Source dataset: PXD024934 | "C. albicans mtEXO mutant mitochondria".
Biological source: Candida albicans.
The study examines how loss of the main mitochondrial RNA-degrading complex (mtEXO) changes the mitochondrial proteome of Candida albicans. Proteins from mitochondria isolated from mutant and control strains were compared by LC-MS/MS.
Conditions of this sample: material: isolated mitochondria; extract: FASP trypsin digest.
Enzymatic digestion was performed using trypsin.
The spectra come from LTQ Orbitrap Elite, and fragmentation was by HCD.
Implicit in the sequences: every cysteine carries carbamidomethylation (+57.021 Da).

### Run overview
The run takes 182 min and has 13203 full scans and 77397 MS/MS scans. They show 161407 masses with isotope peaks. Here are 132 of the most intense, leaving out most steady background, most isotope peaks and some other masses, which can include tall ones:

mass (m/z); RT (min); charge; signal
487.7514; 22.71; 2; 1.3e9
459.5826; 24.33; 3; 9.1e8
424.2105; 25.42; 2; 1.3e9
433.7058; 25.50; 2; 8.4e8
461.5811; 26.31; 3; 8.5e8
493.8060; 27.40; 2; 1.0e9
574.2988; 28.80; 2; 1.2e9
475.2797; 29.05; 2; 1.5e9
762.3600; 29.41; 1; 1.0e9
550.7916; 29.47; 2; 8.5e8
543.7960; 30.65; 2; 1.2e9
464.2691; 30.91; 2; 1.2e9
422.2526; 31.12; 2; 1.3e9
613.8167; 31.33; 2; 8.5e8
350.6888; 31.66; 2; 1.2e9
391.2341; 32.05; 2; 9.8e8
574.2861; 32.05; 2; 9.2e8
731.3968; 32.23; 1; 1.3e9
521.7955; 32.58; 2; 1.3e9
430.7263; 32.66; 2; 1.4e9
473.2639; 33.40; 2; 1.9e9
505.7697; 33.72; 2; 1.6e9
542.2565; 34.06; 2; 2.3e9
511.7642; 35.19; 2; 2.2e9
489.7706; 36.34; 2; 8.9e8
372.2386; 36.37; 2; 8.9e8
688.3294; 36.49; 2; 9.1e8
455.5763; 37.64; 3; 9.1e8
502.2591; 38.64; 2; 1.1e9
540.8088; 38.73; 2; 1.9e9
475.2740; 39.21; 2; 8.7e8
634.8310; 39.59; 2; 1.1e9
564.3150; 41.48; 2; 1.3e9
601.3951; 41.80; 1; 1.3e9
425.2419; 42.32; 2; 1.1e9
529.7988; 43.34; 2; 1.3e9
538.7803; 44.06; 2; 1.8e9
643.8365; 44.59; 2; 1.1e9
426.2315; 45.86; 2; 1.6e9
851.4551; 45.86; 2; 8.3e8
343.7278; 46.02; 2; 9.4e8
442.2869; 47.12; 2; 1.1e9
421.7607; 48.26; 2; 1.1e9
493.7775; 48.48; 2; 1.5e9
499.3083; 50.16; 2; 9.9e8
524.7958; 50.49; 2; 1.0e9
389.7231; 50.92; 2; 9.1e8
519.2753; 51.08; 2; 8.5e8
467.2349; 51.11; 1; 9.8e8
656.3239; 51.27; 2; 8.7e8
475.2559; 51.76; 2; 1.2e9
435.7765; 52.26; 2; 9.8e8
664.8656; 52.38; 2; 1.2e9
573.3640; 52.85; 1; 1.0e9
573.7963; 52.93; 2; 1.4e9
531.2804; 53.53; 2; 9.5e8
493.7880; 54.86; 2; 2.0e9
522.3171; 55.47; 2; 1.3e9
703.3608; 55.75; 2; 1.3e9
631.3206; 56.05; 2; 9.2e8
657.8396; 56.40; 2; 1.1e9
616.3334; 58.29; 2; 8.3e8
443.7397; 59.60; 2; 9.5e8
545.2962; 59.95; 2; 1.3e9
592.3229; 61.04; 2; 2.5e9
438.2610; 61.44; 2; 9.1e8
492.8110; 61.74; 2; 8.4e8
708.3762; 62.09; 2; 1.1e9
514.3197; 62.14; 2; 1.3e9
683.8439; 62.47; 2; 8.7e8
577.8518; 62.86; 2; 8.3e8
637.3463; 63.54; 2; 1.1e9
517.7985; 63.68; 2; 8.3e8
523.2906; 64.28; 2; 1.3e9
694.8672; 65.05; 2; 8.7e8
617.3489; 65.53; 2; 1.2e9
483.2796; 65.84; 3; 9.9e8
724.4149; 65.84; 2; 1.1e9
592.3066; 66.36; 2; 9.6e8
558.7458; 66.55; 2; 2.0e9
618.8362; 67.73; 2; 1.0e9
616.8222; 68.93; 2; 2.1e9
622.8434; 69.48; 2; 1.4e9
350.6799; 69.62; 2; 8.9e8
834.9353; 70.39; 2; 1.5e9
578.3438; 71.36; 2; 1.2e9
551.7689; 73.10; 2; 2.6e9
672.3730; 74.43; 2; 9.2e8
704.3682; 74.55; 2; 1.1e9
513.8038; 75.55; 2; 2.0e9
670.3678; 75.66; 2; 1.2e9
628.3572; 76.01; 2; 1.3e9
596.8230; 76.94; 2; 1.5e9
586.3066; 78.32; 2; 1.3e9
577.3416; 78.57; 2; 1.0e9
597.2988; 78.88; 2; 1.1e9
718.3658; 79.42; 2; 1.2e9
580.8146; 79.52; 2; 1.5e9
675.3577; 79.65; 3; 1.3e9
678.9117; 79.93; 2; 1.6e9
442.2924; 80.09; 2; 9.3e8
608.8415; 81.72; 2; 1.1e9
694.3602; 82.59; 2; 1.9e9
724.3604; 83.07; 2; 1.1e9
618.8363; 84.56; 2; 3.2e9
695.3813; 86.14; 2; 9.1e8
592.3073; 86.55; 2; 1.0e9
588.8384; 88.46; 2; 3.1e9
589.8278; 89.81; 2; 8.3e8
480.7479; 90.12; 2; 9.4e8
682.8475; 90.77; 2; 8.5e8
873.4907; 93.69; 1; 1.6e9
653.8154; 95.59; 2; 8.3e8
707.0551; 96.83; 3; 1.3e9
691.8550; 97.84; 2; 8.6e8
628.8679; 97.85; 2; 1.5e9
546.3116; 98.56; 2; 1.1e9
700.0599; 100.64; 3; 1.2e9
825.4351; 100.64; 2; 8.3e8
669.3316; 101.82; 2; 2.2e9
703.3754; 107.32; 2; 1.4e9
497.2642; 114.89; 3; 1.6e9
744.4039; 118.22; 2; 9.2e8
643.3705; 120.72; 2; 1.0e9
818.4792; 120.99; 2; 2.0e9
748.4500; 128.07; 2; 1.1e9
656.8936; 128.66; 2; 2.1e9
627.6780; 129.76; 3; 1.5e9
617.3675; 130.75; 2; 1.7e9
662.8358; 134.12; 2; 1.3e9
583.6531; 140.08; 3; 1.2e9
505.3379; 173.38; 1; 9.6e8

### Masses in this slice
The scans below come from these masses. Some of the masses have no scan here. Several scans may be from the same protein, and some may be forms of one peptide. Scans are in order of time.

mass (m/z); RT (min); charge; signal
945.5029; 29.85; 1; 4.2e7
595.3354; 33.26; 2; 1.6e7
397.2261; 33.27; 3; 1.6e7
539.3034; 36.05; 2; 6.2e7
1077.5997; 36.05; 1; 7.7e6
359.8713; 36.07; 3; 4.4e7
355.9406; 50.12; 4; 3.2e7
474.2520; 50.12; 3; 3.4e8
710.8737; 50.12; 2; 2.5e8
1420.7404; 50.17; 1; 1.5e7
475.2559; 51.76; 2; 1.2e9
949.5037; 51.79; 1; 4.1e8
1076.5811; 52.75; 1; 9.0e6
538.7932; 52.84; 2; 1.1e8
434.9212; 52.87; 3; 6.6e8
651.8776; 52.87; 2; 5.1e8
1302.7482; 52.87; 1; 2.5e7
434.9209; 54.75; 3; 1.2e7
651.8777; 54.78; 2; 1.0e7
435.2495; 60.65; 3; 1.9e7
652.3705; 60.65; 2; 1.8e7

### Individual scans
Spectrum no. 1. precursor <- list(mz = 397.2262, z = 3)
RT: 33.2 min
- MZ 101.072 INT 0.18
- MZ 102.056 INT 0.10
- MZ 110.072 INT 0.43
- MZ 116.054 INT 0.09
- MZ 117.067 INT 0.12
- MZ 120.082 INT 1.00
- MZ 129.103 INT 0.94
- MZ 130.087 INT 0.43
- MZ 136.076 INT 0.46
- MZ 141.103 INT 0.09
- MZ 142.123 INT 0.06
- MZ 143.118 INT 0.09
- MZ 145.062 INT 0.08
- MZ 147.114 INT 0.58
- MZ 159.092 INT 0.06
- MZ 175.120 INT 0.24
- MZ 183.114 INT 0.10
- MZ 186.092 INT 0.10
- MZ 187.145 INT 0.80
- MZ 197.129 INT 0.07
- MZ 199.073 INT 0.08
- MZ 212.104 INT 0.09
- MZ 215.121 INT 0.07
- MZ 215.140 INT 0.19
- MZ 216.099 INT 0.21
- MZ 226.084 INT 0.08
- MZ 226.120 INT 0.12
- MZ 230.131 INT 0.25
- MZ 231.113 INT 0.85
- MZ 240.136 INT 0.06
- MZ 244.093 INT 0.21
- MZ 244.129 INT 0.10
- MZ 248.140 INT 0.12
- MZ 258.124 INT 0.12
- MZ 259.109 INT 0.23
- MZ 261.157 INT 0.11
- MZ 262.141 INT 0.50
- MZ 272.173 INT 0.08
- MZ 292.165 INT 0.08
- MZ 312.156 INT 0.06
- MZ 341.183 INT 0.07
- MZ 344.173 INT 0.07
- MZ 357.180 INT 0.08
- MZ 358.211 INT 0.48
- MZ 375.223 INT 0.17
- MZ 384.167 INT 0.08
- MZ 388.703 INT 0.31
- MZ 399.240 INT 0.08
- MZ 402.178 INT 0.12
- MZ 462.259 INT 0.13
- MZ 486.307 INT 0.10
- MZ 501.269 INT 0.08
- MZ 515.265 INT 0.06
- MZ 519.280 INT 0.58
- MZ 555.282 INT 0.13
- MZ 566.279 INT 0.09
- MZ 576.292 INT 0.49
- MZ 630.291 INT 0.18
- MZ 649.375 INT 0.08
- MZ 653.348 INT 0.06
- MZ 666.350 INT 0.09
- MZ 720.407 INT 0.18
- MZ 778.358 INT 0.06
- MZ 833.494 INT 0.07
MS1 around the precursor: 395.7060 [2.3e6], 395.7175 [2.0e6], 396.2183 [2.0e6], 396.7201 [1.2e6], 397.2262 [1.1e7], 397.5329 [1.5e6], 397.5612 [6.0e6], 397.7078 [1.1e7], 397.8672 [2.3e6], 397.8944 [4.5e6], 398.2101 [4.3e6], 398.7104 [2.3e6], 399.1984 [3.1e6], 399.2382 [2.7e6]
Identified fragments:
- imm E, 102.056
- y1-H2O, 129.103
- y1-NH3, 130.087
- imm Y, 136.076
- y1, 147.114
- y2-NH3, 244.129
- y2, 261.157
- y3-NH3, 341.183
- b3, 357.180
- y3, 358.211
- y4, 486.307
- y5, 649.375
- y6, 720.407
- y7, 833.494
Potential peptides:
1) LNELAYKPNK | high

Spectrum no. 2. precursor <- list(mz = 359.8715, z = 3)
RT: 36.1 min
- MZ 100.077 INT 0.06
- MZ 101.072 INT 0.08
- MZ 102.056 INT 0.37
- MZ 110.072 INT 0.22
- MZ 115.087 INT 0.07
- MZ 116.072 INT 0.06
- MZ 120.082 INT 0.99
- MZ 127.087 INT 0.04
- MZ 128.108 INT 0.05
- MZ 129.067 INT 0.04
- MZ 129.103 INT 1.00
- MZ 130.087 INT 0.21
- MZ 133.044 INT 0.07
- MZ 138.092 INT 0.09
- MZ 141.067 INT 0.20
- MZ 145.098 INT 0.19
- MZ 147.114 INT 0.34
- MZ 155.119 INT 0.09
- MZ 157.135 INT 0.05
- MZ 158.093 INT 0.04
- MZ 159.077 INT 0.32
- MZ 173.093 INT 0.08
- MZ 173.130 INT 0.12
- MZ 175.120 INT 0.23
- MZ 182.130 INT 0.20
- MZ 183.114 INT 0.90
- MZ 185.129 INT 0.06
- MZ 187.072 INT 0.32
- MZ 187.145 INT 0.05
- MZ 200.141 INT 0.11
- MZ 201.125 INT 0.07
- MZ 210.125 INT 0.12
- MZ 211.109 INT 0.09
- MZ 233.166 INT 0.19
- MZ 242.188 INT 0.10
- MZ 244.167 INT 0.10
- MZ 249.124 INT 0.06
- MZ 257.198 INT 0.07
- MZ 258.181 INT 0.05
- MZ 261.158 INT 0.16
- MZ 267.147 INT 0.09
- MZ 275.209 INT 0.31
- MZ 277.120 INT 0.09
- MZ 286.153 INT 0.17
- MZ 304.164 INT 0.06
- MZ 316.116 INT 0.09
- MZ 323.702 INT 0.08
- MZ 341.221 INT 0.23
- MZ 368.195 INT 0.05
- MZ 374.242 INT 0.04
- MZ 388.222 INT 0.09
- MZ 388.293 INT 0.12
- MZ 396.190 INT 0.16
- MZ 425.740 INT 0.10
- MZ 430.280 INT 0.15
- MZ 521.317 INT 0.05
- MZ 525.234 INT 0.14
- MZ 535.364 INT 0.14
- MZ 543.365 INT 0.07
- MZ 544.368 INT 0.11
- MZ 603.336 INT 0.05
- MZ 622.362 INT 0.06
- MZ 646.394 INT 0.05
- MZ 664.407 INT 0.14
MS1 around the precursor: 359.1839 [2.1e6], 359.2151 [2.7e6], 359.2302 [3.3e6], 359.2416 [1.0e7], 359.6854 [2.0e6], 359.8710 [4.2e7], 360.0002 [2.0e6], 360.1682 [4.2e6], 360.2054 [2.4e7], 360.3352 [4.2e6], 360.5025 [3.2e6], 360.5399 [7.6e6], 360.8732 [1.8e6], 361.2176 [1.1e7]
Identified fragments:
- a1, 101.072
- imm E, 102.056
- imm F, 120.082
- y1-H2O, 129.103
- y1-NH3, 130.087
- y1, 147.114
- a2, 200.141
- b2-H2O, 210.125
- b2-NH3, 211.109
- y2-H2O, 257.198
- y2-NH3, 258.181
- b3-H2O, 267.147
- y2, 275.209
- GEE internal, 316.116
- y5-H2O++, 323.702
- y6-H2O++, 388.222
- y3, 388.293
- b4-H2O, 396.190
- y7++, 425.740
- b5-H2O, 525.234
- y4, 535.364
- y5-H2O, 646.394
- y5, 664.407
Potential peptides:
1) QVGEEFIKK | high

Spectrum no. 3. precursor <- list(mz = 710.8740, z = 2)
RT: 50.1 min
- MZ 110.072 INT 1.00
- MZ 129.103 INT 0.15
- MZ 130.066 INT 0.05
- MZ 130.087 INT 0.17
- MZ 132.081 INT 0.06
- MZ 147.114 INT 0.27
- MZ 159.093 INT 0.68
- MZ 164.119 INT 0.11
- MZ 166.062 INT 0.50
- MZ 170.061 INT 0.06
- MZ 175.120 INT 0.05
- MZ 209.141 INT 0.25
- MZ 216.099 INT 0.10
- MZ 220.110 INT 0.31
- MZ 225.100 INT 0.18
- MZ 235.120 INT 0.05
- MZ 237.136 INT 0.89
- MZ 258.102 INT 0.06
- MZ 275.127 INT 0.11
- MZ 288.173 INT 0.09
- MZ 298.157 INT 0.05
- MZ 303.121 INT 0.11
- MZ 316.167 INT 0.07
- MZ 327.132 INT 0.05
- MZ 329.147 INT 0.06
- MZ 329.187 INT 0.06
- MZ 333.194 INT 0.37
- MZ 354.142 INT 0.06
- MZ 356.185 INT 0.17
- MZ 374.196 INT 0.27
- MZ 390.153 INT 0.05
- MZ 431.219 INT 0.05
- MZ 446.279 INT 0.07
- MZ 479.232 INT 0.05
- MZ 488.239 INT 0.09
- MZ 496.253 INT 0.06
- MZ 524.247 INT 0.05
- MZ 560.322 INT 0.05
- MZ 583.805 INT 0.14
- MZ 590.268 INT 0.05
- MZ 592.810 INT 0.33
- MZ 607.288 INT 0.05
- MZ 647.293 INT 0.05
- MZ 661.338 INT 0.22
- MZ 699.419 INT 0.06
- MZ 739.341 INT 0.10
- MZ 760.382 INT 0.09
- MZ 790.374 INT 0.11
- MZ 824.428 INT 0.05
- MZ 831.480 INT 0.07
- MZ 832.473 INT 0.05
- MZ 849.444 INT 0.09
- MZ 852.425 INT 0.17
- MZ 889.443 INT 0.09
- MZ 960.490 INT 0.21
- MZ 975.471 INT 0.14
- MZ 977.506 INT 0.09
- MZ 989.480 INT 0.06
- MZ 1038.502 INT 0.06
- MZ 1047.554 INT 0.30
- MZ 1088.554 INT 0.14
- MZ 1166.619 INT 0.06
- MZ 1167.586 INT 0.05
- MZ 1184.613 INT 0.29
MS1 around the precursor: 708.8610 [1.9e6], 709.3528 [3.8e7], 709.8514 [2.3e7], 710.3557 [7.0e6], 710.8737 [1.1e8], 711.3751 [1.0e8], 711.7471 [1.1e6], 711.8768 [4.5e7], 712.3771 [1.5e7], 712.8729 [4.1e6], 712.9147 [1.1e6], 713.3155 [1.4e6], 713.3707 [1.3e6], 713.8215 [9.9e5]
Identified fragments:
- imm H, 110.072
- y1-H2O, 129.103
- y1-NH3, 130.087
- y1, 147.114
- imm W, 159.093
- a2, 209.141
- TN internal, 216.099
- HS internal, 225.100
- b2, 237.136
- HH internal, 275.127
- y2-NH3, 316.167
- ITN internal, 329.187
- y2, 333.194
- HSE internal, 354.142
- b3-H2O, 356.185
- b3, 374.196
- b8++, 431.219
- y3, 446.279
- b9-H2O++, 479.232
- b9++, 488.239
- y4, 560.322
- y10-H2O++, 583.805
- b5, 590.268
- y10++, 592.810
- b6, 647.293
- y11++, 661.338
- b7, 760.382
- y7, 831.480
- b9, 975.471
- y9, 1047.554
- b10, 1088.554
- y10-NH3, 1167.586
- y10, 1184.613
Potential peptides:
1) VHHSEGITNLWK | high

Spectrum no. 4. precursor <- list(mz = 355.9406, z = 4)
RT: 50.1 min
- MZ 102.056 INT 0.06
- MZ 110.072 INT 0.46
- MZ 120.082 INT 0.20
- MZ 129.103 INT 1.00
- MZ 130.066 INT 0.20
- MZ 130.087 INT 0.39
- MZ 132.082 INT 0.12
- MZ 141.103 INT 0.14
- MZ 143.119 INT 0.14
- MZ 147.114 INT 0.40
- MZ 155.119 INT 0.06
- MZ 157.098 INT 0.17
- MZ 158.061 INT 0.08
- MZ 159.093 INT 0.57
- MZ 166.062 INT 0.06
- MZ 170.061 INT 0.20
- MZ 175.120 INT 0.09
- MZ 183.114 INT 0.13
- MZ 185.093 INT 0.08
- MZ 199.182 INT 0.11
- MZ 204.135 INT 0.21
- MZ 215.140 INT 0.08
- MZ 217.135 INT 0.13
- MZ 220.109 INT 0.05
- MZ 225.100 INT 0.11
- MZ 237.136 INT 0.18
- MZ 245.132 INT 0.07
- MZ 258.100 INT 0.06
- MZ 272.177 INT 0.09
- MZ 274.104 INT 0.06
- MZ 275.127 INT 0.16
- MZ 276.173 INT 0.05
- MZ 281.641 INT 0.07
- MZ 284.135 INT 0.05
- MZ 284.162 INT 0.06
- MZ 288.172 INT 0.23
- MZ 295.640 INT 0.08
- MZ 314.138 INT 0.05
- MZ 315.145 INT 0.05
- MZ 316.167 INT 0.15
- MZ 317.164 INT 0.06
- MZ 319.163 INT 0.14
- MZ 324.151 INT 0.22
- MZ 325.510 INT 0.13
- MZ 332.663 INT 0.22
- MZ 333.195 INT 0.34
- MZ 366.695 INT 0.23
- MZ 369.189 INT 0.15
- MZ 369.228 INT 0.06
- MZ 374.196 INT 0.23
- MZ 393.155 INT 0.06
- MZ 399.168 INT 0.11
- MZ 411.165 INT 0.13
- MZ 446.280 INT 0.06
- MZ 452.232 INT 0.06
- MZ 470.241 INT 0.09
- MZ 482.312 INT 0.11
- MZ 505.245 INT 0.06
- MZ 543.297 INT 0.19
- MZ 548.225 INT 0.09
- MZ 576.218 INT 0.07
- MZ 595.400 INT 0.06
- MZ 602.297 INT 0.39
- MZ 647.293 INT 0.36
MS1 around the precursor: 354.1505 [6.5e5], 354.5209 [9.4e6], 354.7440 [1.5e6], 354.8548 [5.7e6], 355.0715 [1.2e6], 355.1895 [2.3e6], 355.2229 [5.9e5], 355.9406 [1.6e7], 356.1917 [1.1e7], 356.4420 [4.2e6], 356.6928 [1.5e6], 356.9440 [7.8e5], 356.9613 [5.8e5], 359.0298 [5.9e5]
The same neutral mass as scan 3, in a different charge state and at about the same time. Shared peaks include scan 3's b2, b3, b6, y1, y2 and y3.
Identified fragments:
- imm E, 102.056
- imm H, 110.072
- y1-H2O, 129.103
- y1-NH3, 130.087
- y1, 147.114
- imm W, 159.093
- b2, 237.136
- SEG internal, 274.104
- b5++, 295.640
- b6-H2O++, 315.145
- y2-NH3, 316.167
- b6++, 324.151
- y2, 333.195
- b3, 374.196
- HSEG internal, 411.165
- y3, 446.280
- y4-NH3, 543.297
- b6, 647.293
Potential peptides:
1) VHHSEGITNLWK | high

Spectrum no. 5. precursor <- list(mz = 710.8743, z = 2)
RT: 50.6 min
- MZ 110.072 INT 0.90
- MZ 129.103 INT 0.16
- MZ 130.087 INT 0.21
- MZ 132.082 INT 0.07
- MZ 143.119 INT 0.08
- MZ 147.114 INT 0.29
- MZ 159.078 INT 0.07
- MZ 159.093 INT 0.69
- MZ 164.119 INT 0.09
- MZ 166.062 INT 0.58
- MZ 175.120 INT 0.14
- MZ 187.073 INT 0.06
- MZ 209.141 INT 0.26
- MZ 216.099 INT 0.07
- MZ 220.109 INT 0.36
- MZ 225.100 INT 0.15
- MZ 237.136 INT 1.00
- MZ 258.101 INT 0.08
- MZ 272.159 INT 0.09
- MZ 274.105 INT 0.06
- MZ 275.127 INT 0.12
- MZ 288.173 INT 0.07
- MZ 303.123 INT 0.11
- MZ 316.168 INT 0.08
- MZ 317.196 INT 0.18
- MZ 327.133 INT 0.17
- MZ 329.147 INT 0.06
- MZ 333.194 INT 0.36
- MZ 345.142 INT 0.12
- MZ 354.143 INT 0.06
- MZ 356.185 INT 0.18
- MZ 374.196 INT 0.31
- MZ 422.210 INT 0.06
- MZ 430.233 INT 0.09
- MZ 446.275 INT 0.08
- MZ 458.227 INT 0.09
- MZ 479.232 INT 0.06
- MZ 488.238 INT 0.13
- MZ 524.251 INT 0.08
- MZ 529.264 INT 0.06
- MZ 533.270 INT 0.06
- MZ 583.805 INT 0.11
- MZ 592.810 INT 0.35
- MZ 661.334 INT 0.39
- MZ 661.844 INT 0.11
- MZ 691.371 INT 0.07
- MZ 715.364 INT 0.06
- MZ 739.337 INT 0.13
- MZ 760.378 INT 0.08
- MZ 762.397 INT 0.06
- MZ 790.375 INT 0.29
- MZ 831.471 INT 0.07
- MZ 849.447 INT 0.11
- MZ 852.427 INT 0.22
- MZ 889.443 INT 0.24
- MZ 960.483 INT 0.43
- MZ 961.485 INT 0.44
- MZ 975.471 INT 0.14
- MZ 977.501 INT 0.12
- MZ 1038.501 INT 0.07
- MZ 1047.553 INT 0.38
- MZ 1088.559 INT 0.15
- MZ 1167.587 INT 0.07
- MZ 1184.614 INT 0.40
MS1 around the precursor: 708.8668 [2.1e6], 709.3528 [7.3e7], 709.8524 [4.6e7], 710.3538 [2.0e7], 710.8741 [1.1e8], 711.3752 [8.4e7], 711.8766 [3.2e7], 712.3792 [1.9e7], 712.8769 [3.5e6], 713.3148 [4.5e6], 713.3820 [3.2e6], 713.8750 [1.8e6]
Same precursor as scan 3. Recurring here: scan 3's y1, y2, y3, y7, y9, y10, y10++ and y11++.
Identified fragments:
- imm H, 110.072
- y1-H2O, 129.103
- y1-NH3, 130.087
- y1, 147.114
- EG-CO internal, 159.078
- imm W, 159.093
- EG internal, 187.073
- a2, 209.141
- TN internal, 216.099
- HS internal, 225.100
- b2, 237.136
- SEG internal, 274.105
- HH internal, 275.127
- y2-NH3, 316.168
- y2, 333.194
- HSE internal, 354.143
- b3-H2O, 356.185
- b3, 374.196
- b8-H2O++, 422.210
- y3, 446.275
- b9-H2O++, 479.232
- b9++, 488.238
- y10-H2O++, 583.805
- y10++, 592.810
- y11++, 661.334
- b7, 760.378
- y7, 831.471
- b9, 975.471
- y9, 1047.553
- b10, 1088.559
- y10-NH3, 1167.587
- y10, 1184.614
Potential peptides:
1) VHHSEGITNLWK | high

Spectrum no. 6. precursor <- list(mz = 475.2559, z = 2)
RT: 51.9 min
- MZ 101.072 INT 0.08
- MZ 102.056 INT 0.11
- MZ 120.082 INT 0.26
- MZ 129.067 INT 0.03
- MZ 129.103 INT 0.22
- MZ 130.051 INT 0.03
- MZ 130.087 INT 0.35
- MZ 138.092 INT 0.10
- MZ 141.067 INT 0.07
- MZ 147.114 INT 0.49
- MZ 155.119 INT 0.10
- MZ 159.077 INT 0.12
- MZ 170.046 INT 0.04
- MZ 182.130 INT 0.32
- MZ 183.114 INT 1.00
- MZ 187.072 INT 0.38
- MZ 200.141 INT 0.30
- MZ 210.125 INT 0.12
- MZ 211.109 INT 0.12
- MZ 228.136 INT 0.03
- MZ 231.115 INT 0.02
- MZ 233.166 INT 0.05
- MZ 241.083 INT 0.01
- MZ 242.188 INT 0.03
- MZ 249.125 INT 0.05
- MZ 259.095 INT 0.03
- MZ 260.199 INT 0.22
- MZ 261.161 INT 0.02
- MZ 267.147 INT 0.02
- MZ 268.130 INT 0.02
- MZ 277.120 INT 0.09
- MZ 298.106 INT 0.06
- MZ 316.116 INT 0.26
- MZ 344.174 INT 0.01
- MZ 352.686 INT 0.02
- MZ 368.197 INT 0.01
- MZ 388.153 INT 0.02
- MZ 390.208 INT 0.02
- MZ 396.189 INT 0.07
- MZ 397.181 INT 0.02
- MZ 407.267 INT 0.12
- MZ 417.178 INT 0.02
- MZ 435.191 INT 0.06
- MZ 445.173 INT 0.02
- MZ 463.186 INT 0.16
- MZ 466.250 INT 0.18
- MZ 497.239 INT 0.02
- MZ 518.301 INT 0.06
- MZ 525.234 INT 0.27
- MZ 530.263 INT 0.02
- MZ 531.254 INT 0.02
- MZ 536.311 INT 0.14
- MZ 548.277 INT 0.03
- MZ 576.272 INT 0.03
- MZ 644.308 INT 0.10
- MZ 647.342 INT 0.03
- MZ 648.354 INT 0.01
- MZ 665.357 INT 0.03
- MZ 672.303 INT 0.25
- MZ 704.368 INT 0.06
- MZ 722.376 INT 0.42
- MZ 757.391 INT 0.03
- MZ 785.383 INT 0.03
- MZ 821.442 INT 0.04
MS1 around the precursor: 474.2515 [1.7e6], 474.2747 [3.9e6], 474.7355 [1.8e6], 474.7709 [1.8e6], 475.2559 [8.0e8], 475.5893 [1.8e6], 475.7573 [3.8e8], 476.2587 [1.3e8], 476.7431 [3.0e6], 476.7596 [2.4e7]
Against scan 2, the neutral mass is about 128.10 Da lighter. Shared peaks include that scan's y1. Moved by the same mass: that scan's y3 to 260.199 (y2 here), y4 to 407.267 (y3 here), y5 to 536.311 (y4 here).
Identified fragments:
- a1, 101.072
- imm E, 102.056
- imm F, 120.082
- y1-H2O, 129.103
- y1-NH3, 130.087
- y1, 147.114
- GE-CO internal, 159.077
- GE internal, 187.072
- a2, 200.141
- b2-H2O, 210.125
- b2-NH3, 211.109
- b2, 228.136
- FI-CO internal, 233.166
- EE-H2O internal, 241.083
- y2-H2O, 242.188
- EF-CO internal, 249.125
- EE internal, 259.095
- y2, 260.199
- FI internal, 261.161
- b3-H2O, 267.147
- b3-NH3, 268.130
- EF internal, 277.120
- GEE-H2O internal, 298.106
- GEE internal, 316.116
- y6-H2O++, 352.686
- EFI internal, 390.208
- b4-H2O, 396.189
- y3, 407.267
- GEEF internal, 463.186
- precursor-H2O++, 466.250
- y4-H2O, 518.301
- b5-H2O, 525.234
- y4, 536.311
- y5-H2O, 647.342
- y5, 665.357
- b6-H2O, 672.303
- y6-H2O, 704.368
- y6, 722.376
- b7-H2O, 785.383
- y7, 821.442
Potential peptides:
1) QVGEEFIK | high

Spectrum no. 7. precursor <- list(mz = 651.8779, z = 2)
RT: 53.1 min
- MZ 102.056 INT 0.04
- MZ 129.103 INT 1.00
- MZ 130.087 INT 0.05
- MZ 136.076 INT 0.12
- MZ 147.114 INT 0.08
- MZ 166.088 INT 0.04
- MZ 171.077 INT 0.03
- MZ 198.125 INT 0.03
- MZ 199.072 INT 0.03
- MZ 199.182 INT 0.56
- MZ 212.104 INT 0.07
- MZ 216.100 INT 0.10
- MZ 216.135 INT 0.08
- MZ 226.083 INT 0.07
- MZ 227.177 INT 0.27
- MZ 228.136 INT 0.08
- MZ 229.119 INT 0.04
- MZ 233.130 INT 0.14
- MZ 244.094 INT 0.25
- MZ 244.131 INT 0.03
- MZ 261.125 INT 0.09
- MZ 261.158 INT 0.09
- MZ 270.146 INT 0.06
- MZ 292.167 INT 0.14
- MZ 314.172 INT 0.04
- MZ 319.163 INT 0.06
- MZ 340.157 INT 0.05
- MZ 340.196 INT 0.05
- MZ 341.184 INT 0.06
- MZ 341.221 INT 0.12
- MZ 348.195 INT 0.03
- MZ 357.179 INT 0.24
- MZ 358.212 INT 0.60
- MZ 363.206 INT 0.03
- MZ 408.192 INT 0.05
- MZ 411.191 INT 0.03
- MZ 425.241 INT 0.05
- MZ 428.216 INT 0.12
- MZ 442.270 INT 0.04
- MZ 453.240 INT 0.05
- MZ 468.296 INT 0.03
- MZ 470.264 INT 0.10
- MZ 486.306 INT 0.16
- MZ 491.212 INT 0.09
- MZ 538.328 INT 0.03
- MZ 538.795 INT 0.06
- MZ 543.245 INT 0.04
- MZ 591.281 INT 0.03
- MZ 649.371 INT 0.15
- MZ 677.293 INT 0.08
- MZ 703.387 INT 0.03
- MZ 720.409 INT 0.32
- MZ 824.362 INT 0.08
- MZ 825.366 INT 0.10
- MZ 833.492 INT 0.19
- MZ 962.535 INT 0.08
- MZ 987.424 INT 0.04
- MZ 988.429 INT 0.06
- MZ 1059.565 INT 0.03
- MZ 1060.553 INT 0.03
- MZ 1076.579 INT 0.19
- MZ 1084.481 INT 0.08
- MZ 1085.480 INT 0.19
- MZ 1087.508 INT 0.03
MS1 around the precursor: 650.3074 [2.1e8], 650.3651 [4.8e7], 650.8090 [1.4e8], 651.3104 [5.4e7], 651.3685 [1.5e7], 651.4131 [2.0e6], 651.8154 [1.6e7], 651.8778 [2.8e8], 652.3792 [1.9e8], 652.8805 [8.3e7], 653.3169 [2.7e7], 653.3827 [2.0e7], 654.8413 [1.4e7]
Relative to scan 1, this peptide measures about 113.08 Da heavier. Recurring here: scan 1's y1, y2, y3, y4, y5, y6 and y7. Moved by the same mass: that scan's b3 to 470.264 (b4 here).
Identified fragments:
- imm E, 102.056
- y1-H2O, 129.103
- y1-NH3, 130.087
- imm Y, 136.076
- y1, 147.114
- a2, 199.182
- PN internal, 212.104
- NE-CO internal, 216.100
- NE-H2O internal, 226.083
- b2, 227.177
- LN internal, 228.136
- NE internal, 244.094
- y2-NH3, 244.131
- y2, 261.158
- YK internal, 292.167
- ELA internal, 314.172
- y3-NH3, 341.184
- b3, 341.221
- LAY internal, 348.195
- LNE internal, 357.179
- y3, 358.212
- AYK internal, 363.206
- NELA internal, 428.216
- a4, 442.270
- b4-NH3, 453.240
- y4-H2O, 468.296
- b4, 470.264
- y4, 486.306
- y9++, 538.795
- y5, 649.371
- y6-NH3, 703.387
- y6, 720.409
- y7, 833.492
- y8, 962.535
- y9, 1076.579
Potential peptides:
1) LLNELAYKPNK | high
Probably co-isolated: SKPYFWGDGDK/2 at m/z 650.31, with b2 216.135, y3 319.163, y5 491.212, y6 677.293, y7 824.362, y8 987.424, y9 1084.481

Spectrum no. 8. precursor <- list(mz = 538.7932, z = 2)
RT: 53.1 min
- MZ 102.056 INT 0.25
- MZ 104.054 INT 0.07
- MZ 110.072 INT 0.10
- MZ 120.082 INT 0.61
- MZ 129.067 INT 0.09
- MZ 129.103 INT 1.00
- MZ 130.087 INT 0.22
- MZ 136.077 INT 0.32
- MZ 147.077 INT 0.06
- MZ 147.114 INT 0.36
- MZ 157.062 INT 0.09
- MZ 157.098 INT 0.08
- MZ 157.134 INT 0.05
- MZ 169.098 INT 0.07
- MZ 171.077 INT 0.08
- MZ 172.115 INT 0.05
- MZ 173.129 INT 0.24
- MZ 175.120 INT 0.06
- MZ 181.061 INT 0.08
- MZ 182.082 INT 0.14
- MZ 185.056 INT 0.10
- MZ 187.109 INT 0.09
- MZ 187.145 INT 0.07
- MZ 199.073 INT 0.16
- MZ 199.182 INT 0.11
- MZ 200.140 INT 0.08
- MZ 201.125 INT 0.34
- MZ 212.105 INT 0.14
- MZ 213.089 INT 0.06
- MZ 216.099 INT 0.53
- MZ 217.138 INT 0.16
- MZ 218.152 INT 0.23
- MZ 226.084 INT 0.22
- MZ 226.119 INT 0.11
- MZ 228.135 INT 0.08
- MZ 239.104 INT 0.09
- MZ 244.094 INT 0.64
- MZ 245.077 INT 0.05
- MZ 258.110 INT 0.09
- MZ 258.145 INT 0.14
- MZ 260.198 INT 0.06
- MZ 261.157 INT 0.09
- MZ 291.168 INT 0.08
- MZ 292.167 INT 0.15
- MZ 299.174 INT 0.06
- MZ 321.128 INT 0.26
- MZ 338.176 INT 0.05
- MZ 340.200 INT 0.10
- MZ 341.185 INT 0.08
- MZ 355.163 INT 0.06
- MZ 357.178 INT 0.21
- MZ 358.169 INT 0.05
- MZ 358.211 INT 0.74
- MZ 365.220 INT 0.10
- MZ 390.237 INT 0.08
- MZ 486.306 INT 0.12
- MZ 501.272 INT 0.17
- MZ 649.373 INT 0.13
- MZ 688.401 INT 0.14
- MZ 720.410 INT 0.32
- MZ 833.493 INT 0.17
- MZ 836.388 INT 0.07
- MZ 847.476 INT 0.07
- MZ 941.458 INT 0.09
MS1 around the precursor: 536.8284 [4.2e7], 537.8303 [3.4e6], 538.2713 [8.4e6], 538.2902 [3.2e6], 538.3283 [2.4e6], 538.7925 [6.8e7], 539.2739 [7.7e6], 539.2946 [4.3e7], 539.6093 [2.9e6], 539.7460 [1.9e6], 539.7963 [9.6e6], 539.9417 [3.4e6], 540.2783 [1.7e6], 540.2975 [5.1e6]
Compared with scan 1, the neutral mass is about 113.08 Da lighter. Shared peaks include scan 1's y1, y2, y3, y4, y5, y6 and y7. Shifted by that mass: that scan's b3 to 244.094 (b2 here).
Identified fragments:
- imm E, 102.056
- y1-H2O, 129.103
- y1-NH3, 130.087
- imm Y, 136.077
- y1, 147.114
- a2, 216.099
- b2-H2O, 226.084
- b2, 244.094
- y2, 261.157
- y3-H2O, 340.200
- y3-NH3, 341.185
- b3, 357.178
- y3, 358.211
- y4, 486.306
- y5, 649.373
- y6, 720.410
- y7, 833.493
Potential peptides:
1) NELAYKPNK | high

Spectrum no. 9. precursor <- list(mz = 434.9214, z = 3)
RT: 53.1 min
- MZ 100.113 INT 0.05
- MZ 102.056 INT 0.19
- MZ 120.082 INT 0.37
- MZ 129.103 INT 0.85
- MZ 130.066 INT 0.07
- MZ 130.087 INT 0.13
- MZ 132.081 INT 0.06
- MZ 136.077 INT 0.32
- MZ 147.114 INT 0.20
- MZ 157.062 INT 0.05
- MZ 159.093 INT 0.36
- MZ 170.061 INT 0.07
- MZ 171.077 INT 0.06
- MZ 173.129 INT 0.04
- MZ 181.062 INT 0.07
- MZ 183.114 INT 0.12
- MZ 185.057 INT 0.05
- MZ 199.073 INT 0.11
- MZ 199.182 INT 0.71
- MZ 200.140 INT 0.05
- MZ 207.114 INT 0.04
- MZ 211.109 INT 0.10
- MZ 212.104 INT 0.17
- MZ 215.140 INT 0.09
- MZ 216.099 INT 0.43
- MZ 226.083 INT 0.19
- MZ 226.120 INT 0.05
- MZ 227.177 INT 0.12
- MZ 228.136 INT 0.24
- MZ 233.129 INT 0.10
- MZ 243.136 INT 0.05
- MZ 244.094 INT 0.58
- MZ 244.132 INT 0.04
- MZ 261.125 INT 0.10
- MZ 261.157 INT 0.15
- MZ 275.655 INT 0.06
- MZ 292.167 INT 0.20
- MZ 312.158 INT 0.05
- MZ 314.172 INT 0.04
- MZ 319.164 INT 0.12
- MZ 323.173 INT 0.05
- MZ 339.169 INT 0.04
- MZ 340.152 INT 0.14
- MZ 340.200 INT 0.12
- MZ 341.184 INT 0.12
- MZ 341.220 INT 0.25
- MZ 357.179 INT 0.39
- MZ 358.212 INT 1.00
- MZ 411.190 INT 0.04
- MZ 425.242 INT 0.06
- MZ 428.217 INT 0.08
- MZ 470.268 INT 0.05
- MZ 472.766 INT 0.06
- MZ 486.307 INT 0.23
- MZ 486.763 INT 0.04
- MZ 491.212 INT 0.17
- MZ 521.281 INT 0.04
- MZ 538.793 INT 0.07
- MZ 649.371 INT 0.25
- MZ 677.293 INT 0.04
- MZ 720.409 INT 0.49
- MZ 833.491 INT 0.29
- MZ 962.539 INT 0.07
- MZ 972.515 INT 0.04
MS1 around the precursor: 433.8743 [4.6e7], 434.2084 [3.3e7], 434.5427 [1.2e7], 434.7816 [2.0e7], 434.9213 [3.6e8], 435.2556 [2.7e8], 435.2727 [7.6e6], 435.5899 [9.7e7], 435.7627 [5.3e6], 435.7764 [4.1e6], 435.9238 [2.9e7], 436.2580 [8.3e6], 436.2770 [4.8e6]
Same neutral mass as scan 7, in a different charge state and at about the same time. Shared peaks include that scan's y2, y3, y4, y5, y6, y7, y8 and y9++.
Identified fragments:
- imm E, 102.056
- y1-H2O, 129.103
- y1-NH3, 130.087
- imm Y, 136.077
- y1, 147.114
- a2, 199.182
- LN-CO internal, 200.140
- PN internal, 212.104
- EL-CO internal, 215.140
- NE-CO internal, 216.099
- NE-H2O internal, 226.083
- b2, 227.177
- LN internal, 228.136
- EL internal, 243.136
- NE internal, 244.094
- y2-NH3, 244.132
- y2, 261.157
- YK internal, 292.167
- ELA internal, 314.172
- LNE-H2O internal, 339.169
- y3-H2O, 340.200
- y3-NH3, 341.184
- b3, 341.220
- LNE internal, 357.179
- y3, 358.212
- NELA internal, 428.217
- b4, 470.268
- y8-H2O++, 472.766
- y4, 486.307
- y9++, 538.793
- y5, 649.371
- y6, 720.409
- y7, 833.491
- y8, 962.539
Potential peptides:
1) LLNELAYKPNK | high

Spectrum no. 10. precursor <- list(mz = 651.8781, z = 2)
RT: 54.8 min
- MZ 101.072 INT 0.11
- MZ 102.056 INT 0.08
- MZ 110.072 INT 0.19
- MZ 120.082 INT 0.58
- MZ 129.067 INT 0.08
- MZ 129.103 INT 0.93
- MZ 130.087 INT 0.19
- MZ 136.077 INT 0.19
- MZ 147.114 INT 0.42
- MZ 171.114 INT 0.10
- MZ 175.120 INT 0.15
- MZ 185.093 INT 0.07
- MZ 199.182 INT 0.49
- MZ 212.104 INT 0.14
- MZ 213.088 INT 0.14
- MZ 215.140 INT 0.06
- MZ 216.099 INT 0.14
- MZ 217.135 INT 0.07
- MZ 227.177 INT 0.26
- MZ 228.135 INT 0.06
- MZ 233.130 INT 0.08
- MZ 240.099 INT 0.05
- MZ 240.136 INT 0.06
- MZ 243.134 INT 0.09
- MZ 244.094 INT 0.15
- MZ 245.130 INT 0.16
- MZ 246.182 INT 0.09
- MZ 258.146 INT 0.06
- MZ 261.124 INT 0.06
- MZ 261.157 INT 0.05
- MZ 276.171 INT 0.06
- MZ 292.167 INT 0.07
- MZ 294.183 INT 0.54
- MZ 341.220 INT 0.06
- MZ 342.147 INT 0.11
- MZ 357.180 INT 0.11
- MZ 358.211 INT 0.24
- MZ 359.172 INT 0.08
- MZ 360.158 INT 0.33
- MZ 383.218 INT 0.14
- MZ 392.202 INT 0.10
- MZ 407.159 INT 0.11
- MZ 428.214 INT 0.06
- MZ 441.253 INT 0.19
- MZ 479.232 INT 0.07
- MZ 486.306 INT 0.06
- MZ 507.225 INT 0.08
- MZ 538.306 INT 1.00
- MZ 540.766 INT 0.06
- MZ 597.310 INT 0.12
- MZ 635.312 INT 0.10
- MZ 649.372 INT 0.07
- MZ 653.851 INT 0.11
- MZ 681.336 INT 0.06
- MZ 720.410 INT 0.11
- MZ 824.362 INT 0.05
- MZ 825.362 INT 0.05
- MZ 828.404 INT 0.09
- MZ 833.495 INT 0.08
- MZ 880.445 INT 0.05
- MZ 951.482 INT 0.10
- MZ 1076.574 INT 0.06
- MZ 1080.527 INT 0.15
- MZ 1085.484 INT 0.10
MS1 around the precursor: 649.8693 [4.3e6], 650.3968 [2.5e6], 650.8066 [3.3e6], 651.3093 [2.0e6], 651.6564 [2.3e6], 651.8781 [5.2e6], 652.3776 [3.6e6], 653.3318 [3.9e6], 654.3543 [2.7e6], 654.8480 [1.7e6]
The same precursor as scan 7, but 2 min later. Recurring here: that scan's y1, y2, y3, y4, y5, y6, y7 and y9.
Identified fragments:
- imm E, 102.056
- y1-H2O, 129.103
- y1-NH3, 130.087
- imm Y, 136.077
- y1, 147.114
- a2, 199.182
- b2, 227.177
- y2, 261.157
- b3, 341.220
- LNE internal, 357.180
- y3, 358.211
- NELA internal, 428.214
- y4, 486.306
- y5, 649.372
- y6, 720.410
- y7, 833.495
- y9, 1076.574
Potential peptides:
1) LLNELAYKPNK | high

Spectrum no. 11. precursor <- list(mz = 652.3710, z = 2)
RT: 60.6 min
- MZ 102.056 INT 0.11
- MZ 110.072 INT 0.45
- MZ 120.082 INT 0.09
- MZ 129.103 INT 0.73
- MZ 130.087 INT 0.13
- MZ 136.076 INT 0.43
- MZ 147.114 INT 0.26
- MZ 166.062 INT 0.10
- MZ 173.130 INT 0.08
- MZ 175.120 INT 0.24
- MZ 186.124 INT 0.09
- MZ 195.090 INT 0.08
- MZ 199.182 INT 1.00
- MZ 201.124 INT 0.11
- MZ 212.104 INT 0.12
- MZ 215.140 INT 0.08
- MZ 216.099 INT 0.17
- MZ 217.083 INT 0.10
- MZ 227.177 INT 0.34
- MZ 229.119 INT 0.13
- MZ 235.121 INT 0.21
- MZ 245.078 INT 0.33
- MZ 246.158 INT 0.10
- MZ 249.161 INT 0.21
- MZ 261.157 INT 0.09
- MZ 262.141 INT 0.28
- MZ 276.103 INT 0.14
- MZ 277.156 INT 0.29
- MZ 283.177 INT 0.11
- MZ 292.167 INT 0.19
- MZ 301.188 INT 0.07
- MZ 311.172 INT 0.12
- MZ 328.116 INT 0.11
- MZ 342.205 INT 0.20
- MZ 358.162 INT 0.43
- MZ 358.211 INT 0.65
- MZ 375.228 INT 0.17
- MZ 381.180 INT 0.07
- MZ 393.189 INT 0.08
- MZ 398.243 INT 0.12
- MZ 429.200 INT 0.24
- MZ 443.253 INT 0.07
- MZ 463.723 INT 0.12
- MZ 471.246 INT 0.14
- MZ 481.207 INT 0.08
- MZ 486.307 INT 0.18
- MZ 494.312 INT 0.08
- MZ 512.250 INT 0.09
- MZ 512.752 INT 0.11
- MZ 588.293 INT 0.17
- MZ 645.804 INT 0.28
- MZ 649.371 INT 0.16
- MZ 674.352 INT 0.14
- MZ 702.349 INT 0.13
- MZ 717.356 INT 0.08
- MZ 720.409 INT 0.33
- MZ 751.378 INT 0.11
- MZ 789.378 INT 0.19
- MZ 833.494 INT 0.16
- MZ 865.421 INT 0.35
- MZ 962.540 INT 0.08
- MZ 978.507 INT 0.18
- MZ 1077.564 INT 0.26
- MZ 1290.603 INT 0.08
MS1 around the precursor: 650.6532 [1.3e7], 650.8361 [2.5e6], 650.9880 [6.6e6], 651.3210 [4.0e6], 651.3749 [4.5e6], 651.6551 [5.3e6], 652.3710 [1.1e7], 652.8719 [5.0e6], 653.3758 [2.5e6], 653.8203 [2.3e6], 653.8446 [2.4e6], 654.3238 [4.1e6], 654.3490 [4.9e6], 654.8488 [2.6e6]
Against scan 9, this peptide measures about 0.99 Da heavier. Shared peaks include scan 9's y1, y2, y3, y4, y5, y6, y7 and y8. Shifted by that mass: scan 9's b3 to 342.205, b4 to 471.246.
Identified fragments:
- imm E, 102.056
- y1-H2O, 129.103
- y1-NH3, 130.087
- imm Y, 136.076
- y1, 147.114
- a2, 199.182
- b2, 227.177
- y2, 261.157
- b3, 342.205
- LN[Deamidated]E internal, 358.162
- y3, 358.211
- N[Deamidated]ELA internal, 429.200
- a4, 443.253
- b4, 471.246
- y4, 486.307
- y5, 649.371
- y6, 720.409
- y7, 833.494
- y8, 962.540
- y9, 1077.564
Potential peptides:
1) LLN[Deamidated]ELAYKPNK | high

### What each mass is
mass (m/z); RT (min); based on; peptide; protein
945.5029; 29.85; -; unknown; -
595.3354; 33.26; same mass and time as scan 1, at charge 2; LNELAYKPNK; COX13
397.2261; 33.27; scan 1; LNELAYKPNK; COX13
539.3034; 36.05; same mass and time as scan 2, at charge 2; QVGEEFIKK; COX13
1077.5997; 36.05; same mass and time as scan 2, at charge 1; QVGEEFIKK; COX13
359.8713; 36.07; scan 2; QVGEEFIKK; COX13
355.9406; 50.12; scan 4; VHHSEGITNLWK; COX13
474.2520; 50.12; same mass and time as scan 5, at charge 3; VHHSEGITNLWK; COX13
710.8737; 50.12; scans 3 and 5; VHHSEGITNLWK; COX13
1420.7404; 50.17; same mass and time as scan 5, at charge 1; VHHSEGITNLWK; COX13
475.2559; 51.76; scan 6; QVGEEFIK; COX13
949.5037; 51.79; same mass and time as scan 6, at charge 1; QVGEEFIK; COX13
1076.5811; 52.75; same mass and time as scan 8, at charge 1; NELAYKPNK; COX13
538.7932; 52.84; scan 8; NELAYKPNK; COX13
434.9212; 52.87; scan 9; LLNELAYKPNK; COX13
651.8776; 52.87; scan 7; LLNELAYKPNK; COX13
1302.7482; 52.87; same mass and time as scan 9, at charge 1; LLNELAYKPNK; COX13
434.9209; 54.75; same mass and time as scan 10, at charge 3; LLNELAYKPNK; COX13
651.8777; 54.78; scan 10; LLNELAYKPNK; COX13
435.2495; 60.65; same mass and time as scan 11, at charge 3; LLN[Deamidated]ELAYKPNK; COX13
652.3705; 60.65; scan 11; LLN[Deamidated]ELAYKPNK; COX13

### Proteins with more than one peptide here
- Scans 1, 2, 3, 4, 5, 6, 7, 8, 9, 10 and 11: 6 peptides of Cytochrome c oxidase subunit (COX13, Q5ALV9). These scans cover residues 23-42 and 47-58 of its 134 residues.